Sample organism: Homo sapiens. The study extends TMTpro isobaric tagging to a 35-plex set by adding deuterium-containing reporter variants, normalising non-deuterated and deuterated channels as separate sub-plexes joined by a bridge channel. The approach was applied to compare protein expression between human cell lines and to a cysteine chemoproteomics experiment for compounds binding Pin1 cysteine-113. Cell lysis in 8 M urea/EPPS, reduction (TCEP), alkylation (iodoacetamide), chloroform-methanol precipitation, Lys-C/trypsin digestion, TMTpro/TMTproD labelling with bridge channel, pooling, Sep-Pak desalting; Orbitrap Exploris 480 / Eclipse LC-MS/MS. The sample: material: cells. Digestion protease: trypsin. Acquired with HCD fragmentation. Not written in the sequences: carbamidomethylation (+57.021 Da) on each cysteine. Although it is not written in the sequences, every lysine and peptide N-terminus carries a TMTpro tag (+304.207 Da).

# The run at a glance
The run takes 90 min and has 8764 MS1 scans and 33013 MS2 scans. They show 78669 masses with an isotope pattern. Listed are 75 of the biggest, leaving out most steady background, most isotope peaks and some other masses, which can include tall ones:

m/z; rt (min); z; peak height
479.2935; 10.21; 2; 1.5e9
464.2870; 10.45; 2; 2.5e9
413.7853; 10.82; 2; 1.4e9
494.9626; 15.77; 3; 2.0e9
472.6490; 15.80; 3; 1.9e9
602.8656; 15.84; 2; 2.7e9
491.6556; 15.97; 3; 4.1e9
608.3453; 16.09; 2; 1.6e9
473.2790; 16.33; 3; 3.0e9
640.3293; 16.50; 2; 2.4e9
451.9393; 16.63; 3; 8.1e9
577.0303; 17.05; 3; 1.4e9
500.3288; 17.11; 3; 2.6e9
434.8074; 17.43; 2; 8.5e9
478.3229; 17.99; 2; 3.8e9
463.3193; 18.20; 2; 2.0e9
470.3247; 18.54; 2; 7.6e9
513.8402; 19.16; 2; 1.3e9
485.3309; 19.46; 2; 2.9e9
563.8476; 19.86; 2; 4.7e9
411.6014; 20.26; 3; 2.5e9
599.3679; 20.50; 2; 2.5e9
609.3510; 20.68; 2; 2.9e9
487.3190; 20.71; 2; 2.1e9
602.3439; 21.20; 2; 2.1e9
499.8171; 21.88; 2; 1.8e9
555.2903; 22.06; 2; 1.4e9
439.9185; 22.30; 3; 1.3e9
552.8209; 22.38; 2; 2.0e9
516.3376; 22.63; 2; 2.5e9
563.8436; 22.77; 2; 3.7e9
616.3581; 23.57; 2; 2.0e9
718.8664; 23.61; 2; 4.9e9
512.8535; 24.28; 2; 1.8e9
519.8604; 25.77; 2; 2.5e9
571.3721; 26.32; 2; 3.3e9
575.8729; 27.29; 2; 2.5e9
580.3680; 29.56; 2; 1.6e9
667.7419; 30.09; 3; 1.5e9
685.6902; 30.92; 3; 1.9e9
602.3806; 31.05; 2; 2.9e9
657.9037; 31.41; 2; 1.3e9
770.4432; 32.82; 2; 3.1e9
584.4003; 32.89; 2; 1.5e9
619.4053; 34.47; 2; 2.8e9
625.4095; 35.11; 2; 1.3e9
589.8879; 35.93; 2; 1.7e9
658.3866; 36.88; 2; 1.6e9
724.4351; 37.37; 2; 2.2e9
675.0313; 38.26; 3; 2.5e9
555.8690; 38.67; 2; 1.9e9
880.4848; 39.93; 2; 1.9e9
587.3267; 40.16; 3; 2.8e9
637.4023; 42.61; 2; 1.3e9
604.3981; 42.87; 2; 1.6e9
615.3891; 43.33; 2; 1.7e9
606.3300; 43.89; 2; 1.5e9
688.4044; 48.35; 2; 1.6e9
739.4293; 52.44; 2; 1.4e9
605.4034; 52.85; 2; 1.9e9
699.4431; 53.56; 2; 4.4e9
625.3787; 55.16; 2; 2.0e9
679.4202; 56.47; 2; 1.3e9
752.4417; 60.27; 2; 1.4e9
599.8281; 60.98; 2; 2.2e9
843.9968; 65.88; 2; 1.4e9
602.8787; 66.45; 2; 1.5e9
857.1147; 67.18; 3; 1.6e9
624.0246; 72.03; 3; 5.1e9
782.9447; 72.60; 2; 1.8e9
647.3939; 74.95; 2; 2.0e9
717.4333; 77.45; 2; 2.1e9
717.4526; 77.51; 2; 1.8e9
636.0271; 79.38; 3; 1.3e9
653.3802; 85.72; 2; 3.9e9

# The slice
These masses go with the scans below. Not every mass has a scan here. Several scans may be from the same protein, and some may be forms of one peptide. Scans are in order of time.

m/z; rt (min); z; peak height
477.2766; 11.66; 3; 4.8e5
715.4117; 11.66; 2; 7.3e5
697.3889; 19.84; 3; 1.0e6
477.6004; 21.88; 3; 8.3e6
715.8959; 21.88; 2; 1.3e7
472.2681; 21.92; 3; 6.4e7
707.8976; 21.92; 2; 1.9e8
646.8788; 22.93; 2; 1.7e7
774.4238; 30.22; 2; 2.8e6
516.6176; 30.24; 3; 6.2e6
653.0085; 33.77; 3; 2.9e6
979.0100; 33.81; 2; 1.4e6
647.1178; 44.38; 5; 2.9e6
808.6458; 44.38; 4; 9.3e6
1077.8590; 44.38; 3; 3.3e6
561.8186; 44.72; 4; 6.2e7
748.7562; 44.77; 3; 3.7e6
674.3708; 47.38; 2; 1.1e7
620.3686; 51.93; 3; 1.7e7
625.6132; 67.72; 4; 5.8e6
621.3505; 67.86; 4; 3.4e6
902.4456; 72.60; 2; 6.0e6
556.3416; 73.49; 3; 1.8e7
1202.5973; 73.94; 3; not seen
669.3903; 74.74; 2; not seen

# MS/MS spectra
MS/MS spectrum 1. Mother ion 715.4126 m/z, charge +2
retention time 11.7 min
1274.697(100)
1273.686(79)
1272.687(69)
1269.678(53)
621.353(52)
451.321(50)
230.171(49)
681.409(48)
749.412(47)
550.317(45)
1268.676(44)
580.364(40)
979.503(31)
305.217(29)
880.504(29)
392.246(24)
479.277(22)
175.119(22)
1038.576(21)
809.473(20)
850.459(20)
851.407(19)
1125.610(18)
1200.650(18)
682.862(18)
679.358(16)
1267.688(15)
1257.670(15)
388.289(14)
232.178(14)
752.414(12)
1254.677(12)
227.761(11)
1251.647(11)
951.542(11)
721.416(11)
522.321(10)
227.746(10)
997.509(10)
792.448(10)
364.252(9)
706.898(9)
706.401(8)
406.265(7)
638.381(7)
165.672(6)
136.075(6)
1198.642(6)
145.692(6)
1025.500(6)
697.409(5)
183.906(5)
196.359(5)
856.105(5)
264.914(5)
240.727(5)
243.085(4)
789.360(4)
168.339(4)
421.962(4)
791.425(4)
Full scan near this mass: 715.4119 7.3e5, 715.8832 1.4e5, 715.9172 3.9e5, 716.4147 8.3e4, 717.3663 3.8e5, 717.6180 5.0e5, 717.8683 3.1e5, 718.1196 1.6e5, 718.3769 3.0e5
Matched peaks:
451.32 → y1 +K
580.36 → y2 +E
681.41 → y3 +T
809.47 → y4 +Q
880.50 → y5 +A
951.54 → y6 +A
1038.58 → y7 +S
392.25 → b1 +S
479.28 → b2 +S
550.32 → b3 +A
621.35 → b4 +A
749.41 → b5 +Q
850.46 → b6 +T
979.50 → b7 +E
792.45 → y4-NH3
364.25 → a1
522.32 → a3
721.42 → a5
706.40 → precursor-H2O 2+
706.90 → precursor-NH3 2+
305.22 → whole tag
Peptide: SSAAQTEK [99%]
From: Glutaryl-CoA dehydrogenase, mitochondrial (GCDH, Q92947)

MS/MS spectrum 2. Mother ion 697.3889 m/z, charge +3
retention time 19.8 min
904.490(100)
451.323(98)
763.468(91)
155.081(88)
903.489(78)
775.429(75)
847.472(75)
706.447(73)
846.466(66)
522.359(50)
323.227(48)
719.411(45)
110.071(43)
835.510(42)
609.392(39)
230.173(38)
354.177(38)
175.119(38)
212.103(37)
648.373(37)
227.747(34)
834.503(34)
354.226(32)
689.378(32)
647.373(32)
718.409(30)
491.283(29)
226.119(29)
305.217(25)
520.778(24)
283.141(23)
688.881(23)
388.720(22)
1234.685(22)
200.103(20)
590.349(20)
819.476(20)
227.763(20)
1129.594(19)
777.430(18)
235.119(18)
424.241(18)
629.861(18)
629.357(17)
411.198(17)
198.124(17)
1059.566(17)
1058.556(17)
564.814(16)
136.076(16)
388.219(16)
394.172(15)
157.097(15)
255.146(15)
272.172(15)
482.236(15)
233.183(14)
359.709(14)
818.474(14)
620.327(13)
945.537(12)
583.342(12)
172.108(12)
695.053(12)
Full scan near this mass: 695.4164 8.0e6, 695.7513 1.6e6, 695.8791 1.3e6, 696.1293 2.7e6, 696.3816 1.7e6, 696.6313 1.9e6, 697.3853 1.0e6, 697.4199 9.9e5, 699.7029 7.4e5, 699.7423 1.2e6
Matched peaks:
451.32 → y1 +K
522.36 → y2 +A
609.39 → y3 +S
706.45 → y4 +P
763.47 → y5 +G
834.50 → y6 +A
491.28 → b2 +GE
590.35 → b3 +V
647.37 → b4 +G
718.41 → b5 +A
775.43 → b6 +G
846.47 → b7 +A
903.49 → b8 +G
945.54 → y7-NH3
629.36 → b4-H2O
818.47 → a7
200.10 → int(AGA)
212.10 → int(GPG)
226.12 → int(AGP)
283.14 → int(GAGP)
354.18 → int(PGAQ)
482.24 → int(PGAQAG)
305.22 → whole tag
Peptide: GEVGAGAGPGAQAGPSAK [99%]
From: Isoform 2 of Ubiquitin carboxyl-terminal hydrolase 19 (USP19, O94966-2)

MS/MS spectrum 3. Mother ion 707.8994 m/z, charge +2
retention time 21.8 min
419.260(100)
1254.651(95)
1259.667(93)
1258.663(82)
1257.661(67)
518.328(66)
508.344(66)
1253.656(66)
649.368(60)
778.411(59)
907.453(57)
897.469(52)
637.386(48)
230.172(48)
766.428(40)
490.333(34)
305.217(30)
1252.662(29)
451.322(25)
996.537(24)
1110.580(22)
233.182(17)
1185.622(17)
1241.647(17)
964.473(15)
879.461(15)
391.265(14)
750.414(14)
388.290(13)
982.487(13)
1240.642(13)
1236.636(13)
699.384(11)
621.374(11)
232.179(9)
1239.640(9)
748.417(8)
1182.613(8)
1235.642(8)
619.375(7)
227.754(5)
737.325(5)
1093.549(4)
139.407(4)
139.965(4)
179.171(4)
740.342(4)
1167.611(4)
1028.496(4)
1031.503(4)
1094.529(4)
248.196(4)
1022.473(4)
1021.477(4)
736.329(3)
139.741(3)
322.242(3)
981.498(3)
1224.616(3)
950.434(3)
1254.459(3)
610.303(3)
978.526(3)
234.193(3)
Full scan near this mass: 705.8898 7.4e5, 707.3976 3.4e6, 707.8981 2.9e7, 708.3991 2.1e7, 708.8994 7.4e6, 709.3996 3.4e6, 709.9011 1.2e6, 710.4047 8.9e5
Matched peaks:
451.32 → y1 +K
508.34 → y2 +G
637.39 → y3 +E
766.43 → y4 +E
897.47 → y5 +M
996.54 → y6 +V
419.26 → b1 +N
518.33 → b2 +V
649.37 → b3 +M
778.41 → b4 +E
907.45 → b5 +E
964.47 → b6 +G
619.38 → y3-H2O
748.42 → y4-H2O
879.46 → y5-H2O
978.53 → y6-H2O
391.27 → a1
490.33 → a2
621.37 → a3
750.41 → a4
699.38 → precursor-NH3 2+
305.22 → whole tag
Peptide: NVMEEGK [99%]
From: Coatomer subunit beta' (COPB2, P35606)

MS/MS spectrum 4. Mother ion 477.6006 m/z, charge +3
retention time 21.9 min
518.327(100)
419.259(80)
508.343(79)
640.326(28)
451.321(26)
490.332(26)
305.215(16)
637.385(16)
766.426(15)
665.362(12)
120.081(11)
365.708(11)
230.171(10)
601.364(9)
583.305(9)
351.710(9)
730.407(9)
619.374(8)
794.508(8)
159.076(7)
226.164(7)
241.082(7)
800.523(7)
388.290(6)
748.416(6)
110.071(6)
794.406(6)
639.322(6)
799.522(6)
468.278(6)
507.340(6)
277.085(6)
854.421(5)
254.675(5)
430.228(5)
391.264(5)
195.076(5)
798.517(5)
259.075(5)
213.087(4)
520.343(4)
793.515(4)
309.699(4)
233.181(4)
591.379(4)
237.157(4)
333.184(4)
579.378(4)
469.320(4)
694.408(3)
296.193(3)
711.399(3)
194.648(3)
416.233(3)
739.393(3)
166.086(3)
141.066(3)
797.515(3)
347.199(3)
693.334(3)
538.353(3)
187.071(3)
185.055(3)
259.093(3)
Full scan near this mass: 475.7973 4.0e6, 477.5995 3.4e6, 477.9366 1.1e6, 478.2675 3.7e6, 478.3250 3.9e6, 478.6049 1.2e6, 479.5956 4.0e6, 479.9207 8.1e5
Relative to scan 3, the neutral mass is about 16.00 Da heavier. Recurring here: scan 3's b1, b2, y1, y2, y3 and y4. Shifted by that mass: that scan's b3 to 665.36, b4 to 794.41.
Matched peaks:
451.32 → y1 +K
226.16 → y1 2+
508.34 → y2 +G
254.68 → y2 2+
637.39 → y3 +E
766.43 → y4 +E
419.26 → b1 +N
518.33 → b2 +V
665.36 → b3 +M[Oxidation]
794.41 → b4 +E
619.37 → y3-H2O
748.42 → y4-H2O
601.36 → b3-CH4SO
730.41 → b4-CH4SO
391.26 → a1
490.33 → a2
159.08 → int(EG-CO)
187.07 → int(EG)
241.08 → int(EE-H2O)
259.08 → int(M[Oxidation]E-H2O)
259.09 → int(EE)
277.09 → int(M[Oxidation]E)
305.22 → whole tag
Peptide: NVM[Oxidation]EEGK [99%]
From: Coatomer subunit beta' (COPB2, P35606)

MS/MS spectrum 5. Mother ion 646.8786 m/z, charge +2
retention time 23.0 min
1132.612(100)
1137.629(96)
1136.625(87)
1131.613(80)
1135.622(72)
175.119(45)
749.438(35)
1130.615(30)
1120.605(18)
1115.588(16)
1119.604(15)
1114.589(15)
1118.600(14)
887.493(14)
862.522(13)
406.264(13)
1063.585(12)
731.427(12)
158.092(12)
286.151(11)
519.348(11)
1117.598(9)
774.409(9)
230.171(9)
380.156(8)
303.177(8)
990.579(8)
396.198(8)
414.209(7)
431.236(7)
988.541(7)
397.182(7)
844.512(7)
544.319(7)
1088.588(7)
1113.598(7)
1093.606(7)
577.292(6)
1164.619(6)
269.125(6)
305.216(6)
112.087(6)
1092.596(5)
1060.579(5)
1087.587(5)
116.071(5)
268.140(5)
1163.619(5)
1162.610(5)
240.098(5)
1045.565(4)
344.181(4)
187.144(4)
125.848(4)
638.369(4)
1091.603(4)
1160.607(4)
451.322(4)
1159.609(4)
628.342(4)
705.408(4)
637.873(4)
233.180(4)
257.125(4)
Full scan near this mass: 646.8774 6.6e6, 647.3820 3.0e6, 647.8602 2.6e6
Matched peaks:
175.12 → y1 +R
303.18 → y2 +Q
431.24 → y3 +Q
544.32 → y4 +L
774.41 → y6 +ET
887.49 → y7 +L
406.26 → b1 +T
519.35 → b2 +L
749.44 → b4 +ET
862.52 → b5 +L
990.58 → b6 +Q
158.09 → y1-NH3
286.15 → y2-NH3
414.21 → y3-NH3
628.34 → y5-NH3
731.43 → b4-H2O
844.51 → b5-H2O
637.87 → precursor-H2O 2+
638.37 → precursor-NH3 2+
344.18 → int(LET)
112.09 → imm R-NH3
305.22 → whole tag
Peptide: TLETLQQR [99%]
From: Golgin subfamily A member 4 (GOLGA4, Q13439)

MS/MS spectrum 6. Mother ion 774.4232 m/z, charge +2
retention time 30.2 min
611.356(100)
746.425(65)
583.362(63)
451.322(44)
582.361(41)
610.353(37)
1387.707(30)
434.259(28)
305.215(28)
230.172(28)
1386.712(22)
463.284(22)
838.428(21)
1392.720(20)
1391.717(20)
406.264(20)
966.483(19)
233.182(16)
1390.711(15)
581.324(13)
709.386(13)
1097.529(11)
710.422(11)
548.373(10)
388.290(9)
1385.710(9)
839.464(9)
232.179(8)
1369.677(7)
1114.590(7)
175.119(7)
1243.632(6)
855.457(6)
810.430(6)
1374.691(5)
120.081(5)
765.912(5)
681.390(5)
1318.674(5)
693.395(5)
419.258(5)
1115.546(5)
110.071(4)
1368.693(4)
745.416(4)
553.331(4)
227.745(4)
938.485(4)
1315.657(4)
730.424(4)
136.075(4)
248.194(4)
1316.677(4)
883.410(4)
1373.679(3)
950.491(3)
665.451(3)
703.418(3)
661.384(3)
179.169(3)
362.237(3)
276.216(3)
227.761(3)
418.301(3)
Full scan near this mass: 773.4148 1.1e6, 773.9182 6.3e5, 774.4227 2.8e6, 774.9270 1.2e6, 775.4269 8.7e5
Matched peaks:
451.32 → y1 +K
582.36 → y2 +M
710.42 → y3 +Q
839.46 → y4 +E
1114.59 → y6 +FQ
434.26 → b1 +E
581.32 → b2 +F
709.39 → b3 +Q
838.43 → b4 +E
966.48 → b5 +Q
1097.53 → b6 +M
693.40 → y3-NH3
950.49 → y5-NH3
406.26 → a1
553.33 → a2
681.39 → a3
810.43 → a4
765.91 → precursor-NH3 2+
120.08 → imm F
305.22 → whole tag
Peptide: EFQEQMK [99%]
From: Golgin subfamily A member 4 (GOLGA4, Q13439)

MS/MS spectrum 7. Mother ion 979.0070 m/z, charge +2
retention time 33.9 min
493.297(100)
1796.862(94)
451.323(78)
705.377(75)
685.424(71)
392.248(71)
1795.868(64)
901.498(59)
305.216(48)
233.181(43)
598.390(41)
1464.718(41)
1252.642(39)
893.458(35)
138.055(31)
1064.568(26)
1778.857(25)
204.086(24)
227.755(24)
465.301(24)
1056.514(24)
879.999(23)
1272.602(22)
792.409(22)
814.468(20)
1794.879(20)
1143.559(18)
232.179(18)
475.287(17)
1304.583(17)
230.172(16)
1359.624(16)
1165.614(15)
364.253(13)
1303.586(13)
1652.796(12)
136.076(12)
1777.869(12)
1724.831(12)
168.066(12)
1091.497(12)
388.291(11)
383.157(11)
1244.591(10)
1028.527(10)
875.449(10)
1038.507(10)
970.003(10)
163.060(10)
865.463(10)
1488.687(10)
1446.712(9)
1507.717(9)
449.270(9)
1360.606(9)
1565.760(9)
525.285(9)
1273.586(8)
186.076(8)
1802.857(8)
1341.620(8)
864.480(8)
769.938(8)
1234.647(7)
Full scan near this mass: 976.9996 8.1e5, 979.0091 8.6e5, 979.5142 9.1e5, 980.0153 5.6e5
Matched peaks:
451.32 → y1 +K
598.39 → y2 +F
685.42 → y3 +S
814.47 → y4 +E
901.50 → y5 +S
1064.57 → y6 +Y
1165.61 → y7 +T
1252.64 → y8 +S
1464.72 → y10 +PD
1565.76 → y11 +T
392.25 → b1 +S
493.30 → b2 +T
705.38 → b4 +PD
792.41 → b5 +S
893.46 → b6 +T
1056.51 → b7 +Y
1143.56 → b8 +S
1272.60 → b9 +E
1359.62 → b10 +S
1234.65 → y8-H2O
1446.71 → y10-H2O
475.29 → b2-H2O
875.45 → b6-H2O
1038.51 → b7-H2O
1341.62 → b10-H2O
1488.69 → b11-H2O
364.25 → a1
465.30 → a2
865.46 → a6
1028.53 → a7
970.00 → precursor-H2O 2+
136.08 → imm Y
305.22 → whole tag
Peptide: STPDSTYSESFK [99%]
From: Grainyhead-like protein 2 homolog (GRHL2, Q6ISB3)

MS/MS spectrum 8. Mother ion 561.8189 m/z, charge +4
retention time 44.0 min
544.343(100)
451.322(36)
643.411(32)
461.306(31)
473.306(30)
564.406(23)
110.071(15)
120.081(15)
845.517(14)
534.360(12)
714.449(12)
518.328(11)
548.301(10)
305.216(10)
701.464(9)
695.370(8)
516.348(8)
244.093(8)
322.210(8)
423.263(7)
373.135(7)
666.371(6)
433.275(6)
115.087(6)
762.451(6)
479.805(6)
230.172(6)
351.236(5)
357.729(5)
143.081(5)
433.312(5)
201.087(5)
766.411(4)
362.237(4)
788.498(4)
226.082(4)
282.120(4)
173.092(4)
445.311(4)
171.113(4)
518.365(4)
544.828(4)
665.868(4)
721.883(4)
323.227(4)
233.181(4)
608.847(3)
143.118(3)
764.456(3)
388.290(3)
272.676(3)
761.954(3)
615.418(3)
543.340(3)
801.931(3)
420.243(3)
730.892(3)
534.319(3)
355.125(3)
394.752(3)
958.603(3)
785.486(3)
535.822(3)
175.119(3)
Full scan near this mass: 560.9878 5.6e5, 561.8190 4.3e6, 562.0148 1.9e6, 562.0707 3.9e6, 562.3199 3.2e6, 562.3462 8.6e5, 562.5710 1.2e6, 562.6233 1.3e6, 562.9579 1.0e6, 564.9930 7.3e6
Matched peaks:
451.32 → y1 +K
564.41 → y2 +I
701.46 → y3 +H
351.24 → y3 2+
788.50 → y4 +S
394.75 → y4 2+
845.52 → y5 +G
423.26 → y5 2+
958.60 → y6 +I
479.81 → y6 2+
608.85 → y8 2+ +EE
665.87 → y9 2+ +N
473.31 → b2 +PA
544.34 → b3 +A
643.41 → b4 +V
714.45 → b5 +A
785.49 → b6 +A
433.31 → y1-H2O
721.88 → y10-NH3 2+
445.31 → a2
516.35 → a3
615.42 → a4
115.09 → int(AA-CO)
143.08 → int(AA)
143.12 → int(AV-CO)
171.11 → int(AV)
173.09 → int(AE-CO)
201.09 → int(AE)
226.08 → int(EN-H2O)
244.09 → int(EN)
282.12 → int(GSH)
355.13 → int(ENE-H2O)
373.14 → int(ENE)
110.07 → imm H
305.22 → whole tag
Peptide: PAAVAAENEEIGSHIK [99%]
From: Talin-1 (TLN1, Q9Y490)

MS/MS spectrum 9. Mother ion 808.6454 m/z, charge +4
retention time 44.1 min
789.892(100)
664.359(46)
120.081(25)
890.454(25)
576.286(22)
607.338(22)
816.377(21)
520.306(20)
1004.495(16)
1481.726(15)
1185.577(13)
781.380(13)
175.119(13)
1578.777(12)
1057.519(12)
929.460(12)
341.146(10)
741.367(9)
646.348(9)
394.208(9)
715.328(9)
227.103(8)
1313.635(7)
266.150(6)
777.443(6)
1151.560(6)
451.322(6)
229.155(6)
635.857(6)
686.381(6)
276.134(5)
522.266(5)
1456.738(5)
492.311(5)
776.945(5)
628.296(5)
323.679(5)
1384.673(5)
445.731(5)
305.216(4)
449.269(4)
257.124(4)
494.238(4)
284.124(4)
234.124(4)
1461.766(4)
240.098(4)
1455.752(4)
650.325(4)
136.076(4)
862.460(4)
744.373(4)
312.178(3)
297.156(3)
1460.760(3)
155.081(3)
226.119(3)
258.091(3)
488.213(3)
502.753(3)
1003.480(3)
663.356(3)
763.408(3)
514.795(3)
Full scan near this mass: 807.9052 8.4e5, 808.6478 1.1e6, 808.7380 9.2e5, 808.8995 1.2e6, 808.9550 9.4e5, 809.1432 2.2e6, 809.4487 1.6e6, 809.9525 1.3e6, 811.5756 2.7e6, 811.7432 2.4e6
Matched peaks:
175.12 → y1 +R
312.18 → y2 +H
628.30 → y5 +GQM
715.33 → y6 +S
816.38 → y7 +T
929.46 → y8 +I
1057.52 → y9 +Q
1185.58 → y10 +Q
1313.64 → y11 +Q
1384.67 → y12 +A
1481.73 → y13 +P
741.37 → y13 2+
1578.78 → y14 +P
789.89 → y14 2+
781.38 → y21 3+
449.27 → b2 +SG
520.31 → b3 +A
607.34 → b4 +S
664.36 → b5 +G
890.45 → b7 +PE
1004.50 → b8 +N
1151.56 → b9 +F
646.35 → b5-H2O
492.31 → a3
862.46 → a7
155.08 → int(GP)
227.10 → int(PE)
257.12 → int(QQ)
266.15 → int(PPA)
276.13 → int(FQ)
284.12 → int(GPE)
297.16 → int(PAQ)
341.15 → int(PEN)
394.21 → int(PPAQ)
488.21 → int(PENF)
522.27 → int(PPAQQ)
650.33 → int(PPAQQQ)
120.08 → imm F
305.22 → whole tag
Peptide: SGASGPENFQVGSMPPAQQQITSGQMHR [99%]
From: Talin-1 (TLN1, Q9Y490)

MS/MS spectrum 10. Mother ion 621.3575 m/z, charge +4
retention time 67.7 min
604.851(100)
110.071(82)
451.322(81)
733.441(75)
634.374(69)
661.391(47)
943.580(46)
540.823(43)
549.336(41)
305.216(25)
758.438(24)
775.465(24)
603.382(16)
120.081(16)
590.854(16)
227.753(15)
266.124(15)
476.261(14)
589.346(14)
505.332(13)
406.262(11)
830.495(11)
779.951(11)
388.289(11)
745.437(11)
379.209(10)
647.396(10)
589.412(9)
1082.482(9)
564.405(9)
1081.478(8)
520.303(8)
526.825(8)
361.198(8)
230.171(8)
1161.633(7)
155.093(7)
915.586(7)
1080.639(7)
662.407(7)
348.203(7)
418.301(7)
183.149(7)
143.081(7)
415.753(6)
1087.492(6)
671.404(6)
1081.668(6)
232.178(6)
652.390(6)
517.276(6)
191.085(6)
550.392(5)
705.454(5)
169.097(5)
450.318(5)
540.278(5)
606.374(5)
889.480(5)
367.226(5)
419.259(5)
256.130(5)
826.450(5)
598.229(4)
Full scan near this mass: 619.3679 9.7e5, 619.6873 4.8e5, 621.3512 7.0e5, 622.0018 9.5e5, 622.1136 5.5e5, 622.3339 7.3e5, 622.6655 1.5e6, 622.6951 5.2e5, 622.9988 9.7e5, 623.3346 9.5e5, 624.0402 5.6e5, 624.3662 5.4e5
Matched peaks:
451.32 → y1 +K
564.41 → y2 +L
775.47 → y4 +N[Ammonia-loss]N
1161.63 → y8
406.26 → b1 +T
505.33 → b2 +V
634.37 → b3 +E
733.44 → b4 +V
830.50 → b5 +P
943.58 → b6 +I
1080.64 → b7 +H
540.82 → b7 2+
604.85 → b8 2+ +Q
661.39 → b9 2+ +L
745.44 → b11 2+ +PA
758.44 → y4-NH3
889.48 → y5-NH3
652.39 → b9-H2O 2+
779.95 → b12-H2O 2+
606.37 → a3
915.59 → a6
169.10 → int(PA)
256.13 → int(PAS)
266.12 → int(HQ)
348.20 → int(PIH)
379.21 → int(IHQ)
476.26 → int(PIHQ)
589.35 → int(PIHQL)
598.23 → int(PASMN[Ammonia-loss]N)
110.07 → imm H
305.22 → whole tag
Peptide: TVEVPIHQLPASMN[Ammonia-loss]NLK [35%]; alternatively TVEVPIHQLPASMNN[Ammonia-loss]LK [35%]
The site of the modification is ambiguous.
From: Transmembrane protein with metallophosphoesterase domain (TMPPE, Q6ZT21), if the peptide is right

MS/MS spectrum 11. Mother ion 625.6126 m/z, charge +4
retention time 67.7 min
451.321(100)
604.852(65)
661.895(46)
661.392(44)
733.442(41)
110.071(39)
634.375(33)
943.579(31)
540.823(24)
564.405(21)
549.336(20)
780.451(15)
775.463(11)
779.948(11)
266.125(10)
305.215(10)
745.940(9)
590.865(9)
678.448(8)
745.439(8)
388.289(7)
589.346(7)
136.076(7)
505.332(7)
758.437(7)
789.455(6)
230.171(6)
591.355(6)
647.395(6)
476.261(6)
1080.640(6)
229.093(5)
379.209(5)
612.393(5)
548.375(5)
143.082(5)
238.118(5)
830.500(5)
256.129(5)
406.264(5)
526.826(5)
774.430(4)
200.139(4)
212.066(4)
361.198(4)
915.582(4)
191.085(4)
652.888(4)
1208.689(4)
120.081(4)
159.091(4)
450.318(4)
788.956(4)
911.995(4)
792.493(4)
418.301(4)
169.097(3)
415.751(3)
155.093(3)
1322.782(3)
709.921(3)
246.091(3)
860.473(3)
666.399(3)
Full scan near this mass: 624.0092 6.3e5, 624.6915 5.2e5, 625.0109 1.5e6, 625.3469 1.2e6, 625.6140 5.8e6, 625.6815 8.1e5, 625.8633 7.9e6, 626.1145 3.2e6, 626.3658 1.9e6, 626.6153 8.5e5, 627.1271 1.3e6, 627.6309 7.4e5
Matched peaks:
451.32 → y1 +K
564.41 → y2 +L
678.45 → y3 +N
792.49 → y4 +N
406.26 → b1 +T
505.33 → b2 +V
634.38 → b3 +E
733.44 → b4 +V
830.50 → b5 +P
943.58 → b6 +I
1080.64 → b7 +H
540.82 → b7 2+
1208.69 → b8 +Q
604.85 → b8 2+
661.39 → b9 2+ +L
709.92 → b10 2+ +P
745.44 → b11 2+ +A
788.96 → b12 2+ +S
775.46 → y4-NH3
652.89 → b9-NH3 2+
779.95 → b12-H2O 2+
915.58 → a6
169.10 → int(PA)
229.09 → int(NN)
238.12 → int(PAS-H2O)
246.09 → int(MN)
256.13 → int(PAS)
266.13 → int(HQ)
379.21 → int(IHQ)
476.26 → int(PIHQ)
589.35 → int(PIHQL)
110.07 → imm H
305.22 → whole tag
661.90 → b9 2+ isotope
745.94 → b11 2+ isotope
780.45 → b12-H2O 2+ isotope
789.46 → b12 2+ isotope
Peptide: TVEVPIHQLPASMNNLK [99%]
From: Transmembrane protein with metallophosphoesterase domain (TMPPE, Q6ZT21)

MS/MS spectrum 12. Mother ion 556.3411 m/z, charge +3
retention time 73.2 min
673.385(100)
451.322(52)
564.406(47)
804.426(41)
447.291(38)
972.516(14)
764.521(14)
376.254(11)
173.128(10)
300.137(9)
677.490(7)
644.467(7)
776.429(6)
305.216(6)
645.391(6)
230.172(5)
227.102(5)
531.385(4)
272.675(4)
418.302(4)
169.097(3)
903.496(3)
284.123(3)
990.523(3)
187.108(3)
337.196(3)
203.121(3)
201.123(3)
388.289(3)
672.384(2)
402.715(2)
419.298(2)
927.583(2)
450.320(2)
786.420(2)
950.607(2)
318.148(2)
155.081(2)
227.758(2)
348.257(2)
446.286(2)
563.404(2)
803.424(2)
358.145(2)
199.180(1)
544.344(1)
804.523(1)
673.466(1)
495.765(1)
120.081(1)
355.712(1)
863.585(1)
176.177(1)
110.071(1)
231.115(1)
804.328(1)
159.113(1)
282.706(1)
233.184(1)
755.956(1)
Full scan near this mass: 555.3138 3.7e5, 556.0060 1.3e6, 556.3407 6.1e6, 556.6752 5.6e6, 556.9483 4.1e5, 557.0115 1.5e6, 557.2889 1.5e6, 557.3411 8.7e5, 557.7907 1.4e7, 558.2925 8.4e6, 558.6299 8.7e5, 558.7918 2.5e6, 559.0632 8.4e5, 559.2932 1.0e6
Matched peaks:
451.32 → y1 +K
564.41 → y2 +L
282.71 → y2 2+
677.49 → y3 +L
764.52 → y4 +S
863.59 → y5 +V
376.25 → b1 +A
447.29 → b2 +A
544.34 → b3 +P
673.39 → b4 +E
804.43 → b5 +M
903.50 → b6 +V
990.52 → b7 +S
786.42 → b5-H2O
972.52 → b7-H2O
348.26 → a1
419.30 → a2
645.39 → a4
776.43 → a5
159.11 → int(VS-CO)
169.10 → int(AP)
173.13 → int(SL-CO)
187.11 → int(VS)
201.12 → int(SL)
203.12 → int(MV-CO)
227.10 → int(PE)
231.12 → int(MV)
300.14 → int(MVS-H2O)
318.15 → int(MVS)
358.15 → int(PEM)
305.22 → whole tag
Peptide: AAPEMVSLLK [99%]
From: Glutaryl-CoA dehydrogenase, mitochondrial (GCDH, Q92947)

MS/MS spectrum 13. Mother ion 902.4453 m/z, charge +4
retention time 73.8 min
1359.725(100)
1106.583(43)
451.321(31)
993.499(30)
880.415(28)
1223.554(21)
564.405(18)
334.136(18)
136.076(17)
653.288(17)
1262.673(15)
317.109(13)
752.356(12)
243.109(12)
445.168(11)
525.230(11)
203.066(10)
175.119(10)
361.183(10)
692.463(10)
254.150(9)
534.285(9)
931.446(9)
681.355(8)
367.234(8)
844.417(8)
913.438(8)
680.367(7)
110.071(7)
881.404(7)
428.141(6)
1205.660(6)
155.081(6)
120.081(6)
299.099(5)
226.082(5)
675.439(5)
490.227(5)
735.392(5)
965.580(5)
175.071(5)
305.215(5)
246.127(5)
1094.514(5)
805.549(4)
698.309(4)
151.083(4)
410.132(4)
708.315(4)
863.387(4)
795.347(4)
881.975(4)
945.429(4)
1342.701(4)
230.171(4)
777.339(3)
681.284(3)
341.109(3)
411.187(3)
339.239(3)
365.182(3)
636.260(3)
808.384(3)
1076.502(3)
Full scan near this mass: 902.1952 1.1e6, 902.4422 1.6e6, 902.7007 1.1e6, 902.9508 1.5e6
Matched peaks:
451.32 → y1 +K
564.41 → y2 +L
692.46 → y3 +Q
805.55 → y4 +L
965.58 → y5 +C
534.29 → b2 +ND
681.36 → b3 +F
844.42 → b4 +Y
931.45 → b5 +S
1094.51 → b6 +Y
1223.55 → b7 +E
675.44 → y3-NH3
913.44 → b5-H2O
1076.50 → b6-H2O
411.19 → int(EPPS)
525.23 → int(PPSEN)
120.08 → imm F
136.08 → imm Y
305.22 → whole tag
Peptide: NDFYSYEPPSENPPPETGESVCLQLK as its M+1 isotope [55%]; alternatively NDFYSYEPPSEN[Deamidated]PPPETGESVCLQLK [35%]
The 1 Da shift has two readings: isotope or deamidation.
From: Programmed cell death protein 2 (PDCD2, Q16342)

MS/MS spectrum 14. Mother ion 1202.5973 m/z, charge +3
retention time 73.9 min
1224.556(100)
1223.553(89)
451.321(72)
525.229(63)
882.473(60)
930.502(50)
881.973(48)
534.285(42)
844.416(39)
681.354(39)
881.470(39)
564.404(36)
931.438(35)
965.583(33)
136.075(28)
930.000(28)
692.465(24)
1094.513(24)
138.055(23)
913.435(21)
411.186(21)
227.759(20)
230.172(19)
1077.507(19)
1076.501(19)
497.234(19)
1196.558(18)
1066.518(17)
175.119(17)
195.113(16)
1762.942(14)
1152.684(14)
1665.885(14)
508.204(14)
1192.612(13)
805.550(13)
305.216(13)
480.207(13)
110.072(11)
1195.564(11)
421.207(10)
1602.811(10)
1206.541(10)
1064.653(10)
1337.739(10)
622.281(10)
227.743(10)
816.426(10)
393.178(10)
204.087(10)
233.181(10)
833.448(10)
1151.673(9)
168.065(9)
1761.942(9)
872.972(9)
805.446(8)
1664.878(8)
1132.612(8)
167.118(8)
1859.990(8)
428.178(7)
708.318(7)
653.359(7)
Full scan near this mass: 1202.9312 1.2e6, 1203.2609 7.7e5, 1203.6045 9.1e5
Matched peaks:
451.32 → y1 +K
564.40 → y2 +L
692.47 → y3 +Q
805.55 → y4 +L
965.58 → y5 +C
1064.65 → y6 +V
1151.67 → y7 +S
1337.74 → y9 +GE
1664.88 → y12 +PET
1761.94 → y13 +P
881.47 → y13 2+
930.00 → y14 2+ +P
534.29 → b2 +ND
681.35 → b3 +F
844.42 → b4 +Y
931.44 → b5 +S
1094.51 → b6 +Y
1223.55 → b7 +E
913.44 → b5-H2O
1076.50 → b6-H2O
1206.54 → b7-NH3
653.36 → a3
816.43 → a4
1066.52 → a6
1195.56 → a7
167.12 → int(PP-CO)
195.11 → int(PP)
411.19 → int(EPPS)
421.21 → int(PPPE)
428.18 → int(PSEN)
525.23 → int(PPSEN)
622.28 → int(PPSENP)
136.08 → imm Y
305.22 → whole tag
881.97 → y13 2+ isotope
882.47 → y13 2+ 2nd isotope
930.50 → y14 2+ isotope
1077.51 → b6-H2O isotope
1224.56 → b7 isotope
1665.89 → y12 isotope
1762.94 → y13 isotope
Peptide: NDFYSYEPPSENPPPETGESVCLQLK [99%]
From: Programmed cell death protein 2 (PDCD2, Q16342)

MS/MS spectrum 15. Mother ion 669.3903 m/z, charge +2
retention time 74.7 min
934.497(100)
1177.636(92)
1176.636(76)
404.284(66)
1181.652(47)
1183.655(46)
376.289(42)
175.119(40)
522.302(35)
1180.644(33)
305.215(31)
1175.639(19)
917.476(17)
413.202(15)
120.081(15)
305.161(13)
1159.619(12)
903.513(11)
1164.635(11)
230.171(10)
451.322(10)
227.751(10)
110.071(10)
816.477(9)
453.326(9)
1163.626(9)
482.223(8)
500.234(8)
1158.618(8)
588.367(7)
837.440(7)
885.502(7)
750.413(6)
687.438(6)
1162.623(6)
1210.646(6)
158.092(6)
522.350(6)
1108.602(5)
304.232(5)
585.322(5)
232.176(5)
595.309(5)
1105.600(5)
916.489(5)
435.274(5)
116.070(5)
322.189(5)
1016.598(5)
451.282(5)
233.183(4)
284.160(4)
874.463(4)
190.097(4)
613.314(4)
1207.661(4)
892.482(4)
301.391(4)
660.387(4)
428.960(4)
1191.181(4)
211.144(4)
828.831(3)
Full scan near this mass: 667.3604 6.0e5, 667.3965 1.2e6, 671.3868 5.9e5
Matched peaks:
175.12 → y1 +R
322.19 → y2 +F
435.27 → y3 +L
522.30 → y4 +S
750.41 → y6 +VE
837.44 → y7 +S
934.50 → y8 +P
404.28 → b1 +V
588.37 → b3 +PS
687.44 → b4 +V
816.48 → b5 +E
903.51 → b6 +S
1016.60 → b7 +L
158.09 → y1-NH3
305.16 → y2-NH3
916.49 → y8-H2O
917.48 → y8-NH3
885.50 → b6-H2O
376.29 → a1
660.39 → precursor-H2O 2+
284.16 → int(PSV)
413.20 → int(PSVE)
500.23 → int(PSVES)
120.08 → imm F
305.22 → whole tag
Peptide: VPSVESLFR [99%]
From: Golgin subfamily A member 4 (GOLGA4, Q13439)

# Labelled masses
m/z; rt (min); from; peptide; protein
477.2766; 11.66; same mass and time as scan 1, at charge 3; SSAAQTEK; GCDH
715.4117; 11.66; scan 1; SSAAQTEK; GCDH
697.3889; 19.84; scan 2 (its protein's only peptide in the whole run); GEVGAGAGPGAQAGPSAK; USP19 (rests on one peptide)
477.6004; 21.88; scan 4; NVM[Oxidation]EEGK; COPB2
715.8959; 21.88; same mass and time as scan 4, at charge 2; NVM[Oxidation]EEGK; COPB2
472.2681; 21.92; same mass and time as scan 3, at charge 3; NVMEEGK; COPB2
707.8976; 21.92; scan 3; NVMEEGK; COPB2
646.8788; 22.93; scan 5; TLETLQQR; GOLGA4
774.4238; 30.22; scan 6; EFQEQMK; GOLGA4
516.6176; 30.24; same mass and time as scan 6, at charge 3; EFQEQMK; GOLGA4
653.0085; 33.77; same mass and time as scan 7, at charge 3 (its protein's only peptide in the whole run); STPDSTYSESFK; GRHL2 (rests on one peptide)
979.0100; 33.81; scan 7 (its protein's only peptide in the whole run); STPDSTYSESFK; GRHL2 (rests on one peptide)
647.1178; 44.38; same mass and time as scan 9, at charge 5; SGASGPENFQVGSMPPAQQQITSGQMHR; TLN1
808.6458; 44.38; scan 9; SGASGPENFQVGSMPPAQQQITSGQMHR; TLN1
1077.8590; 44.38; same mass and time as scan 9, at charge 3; SGASGPENFQVGSMPPAQQQITSGQMHR; TLN1
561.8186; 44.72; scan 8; PAAVAAENEEIGSHIK; TLN1
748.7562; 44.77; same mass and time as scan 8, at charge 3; PAAVAAENEEIGSHIK; TLN1
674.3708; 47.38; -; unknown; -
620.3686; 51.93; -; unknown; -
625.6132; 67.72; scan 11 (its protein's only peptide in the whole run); TVEVPIHQLPASMNNLK; TMPPE (rests on one peptide)
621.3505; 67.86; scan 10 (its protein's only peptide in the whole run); TVEVPIHQLPASMN[Ammonia-loss]NLK (only a guess); TMPPE, if the peptide is right (rests on one peptide)
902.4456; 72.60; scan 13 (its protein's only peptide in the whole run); NDFYSYEPPSENPPPETGESVCLQLK as its M+1 isotope (uncertain); PDCD2 (rests on one peptide)
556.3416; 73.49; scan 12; AAPEMVSLLK; GCDH
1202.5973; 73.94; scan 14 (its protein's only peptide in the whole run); NDFYSYEPPSENPPPETGESVCLQLK; PDCD2 (rests on one peptide)
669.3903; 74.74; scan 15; VPSVESLFR; GOLGA4

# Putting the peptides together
- Scans 1 and 12: 2 peptides of Glutaryl-CoA dehydrogenase, mitochondrial (GCDH, Q92947). These scans cover residues 25-32 and 362-371 of its 438 residues.
- Scans 5, 6 and 15: 3 peptides of Golgin subfamily A member 4 (GOLGA4, Q13439). These scans cover residues 69-77, 280-287 and 506-512 of its 2230 residues.
- Scans 8 and 9: 2 peptides of Talin-1 (TLN1, Q9Y490). These scans cover residues 455-482 and 1902-1917 of its 2541 residues.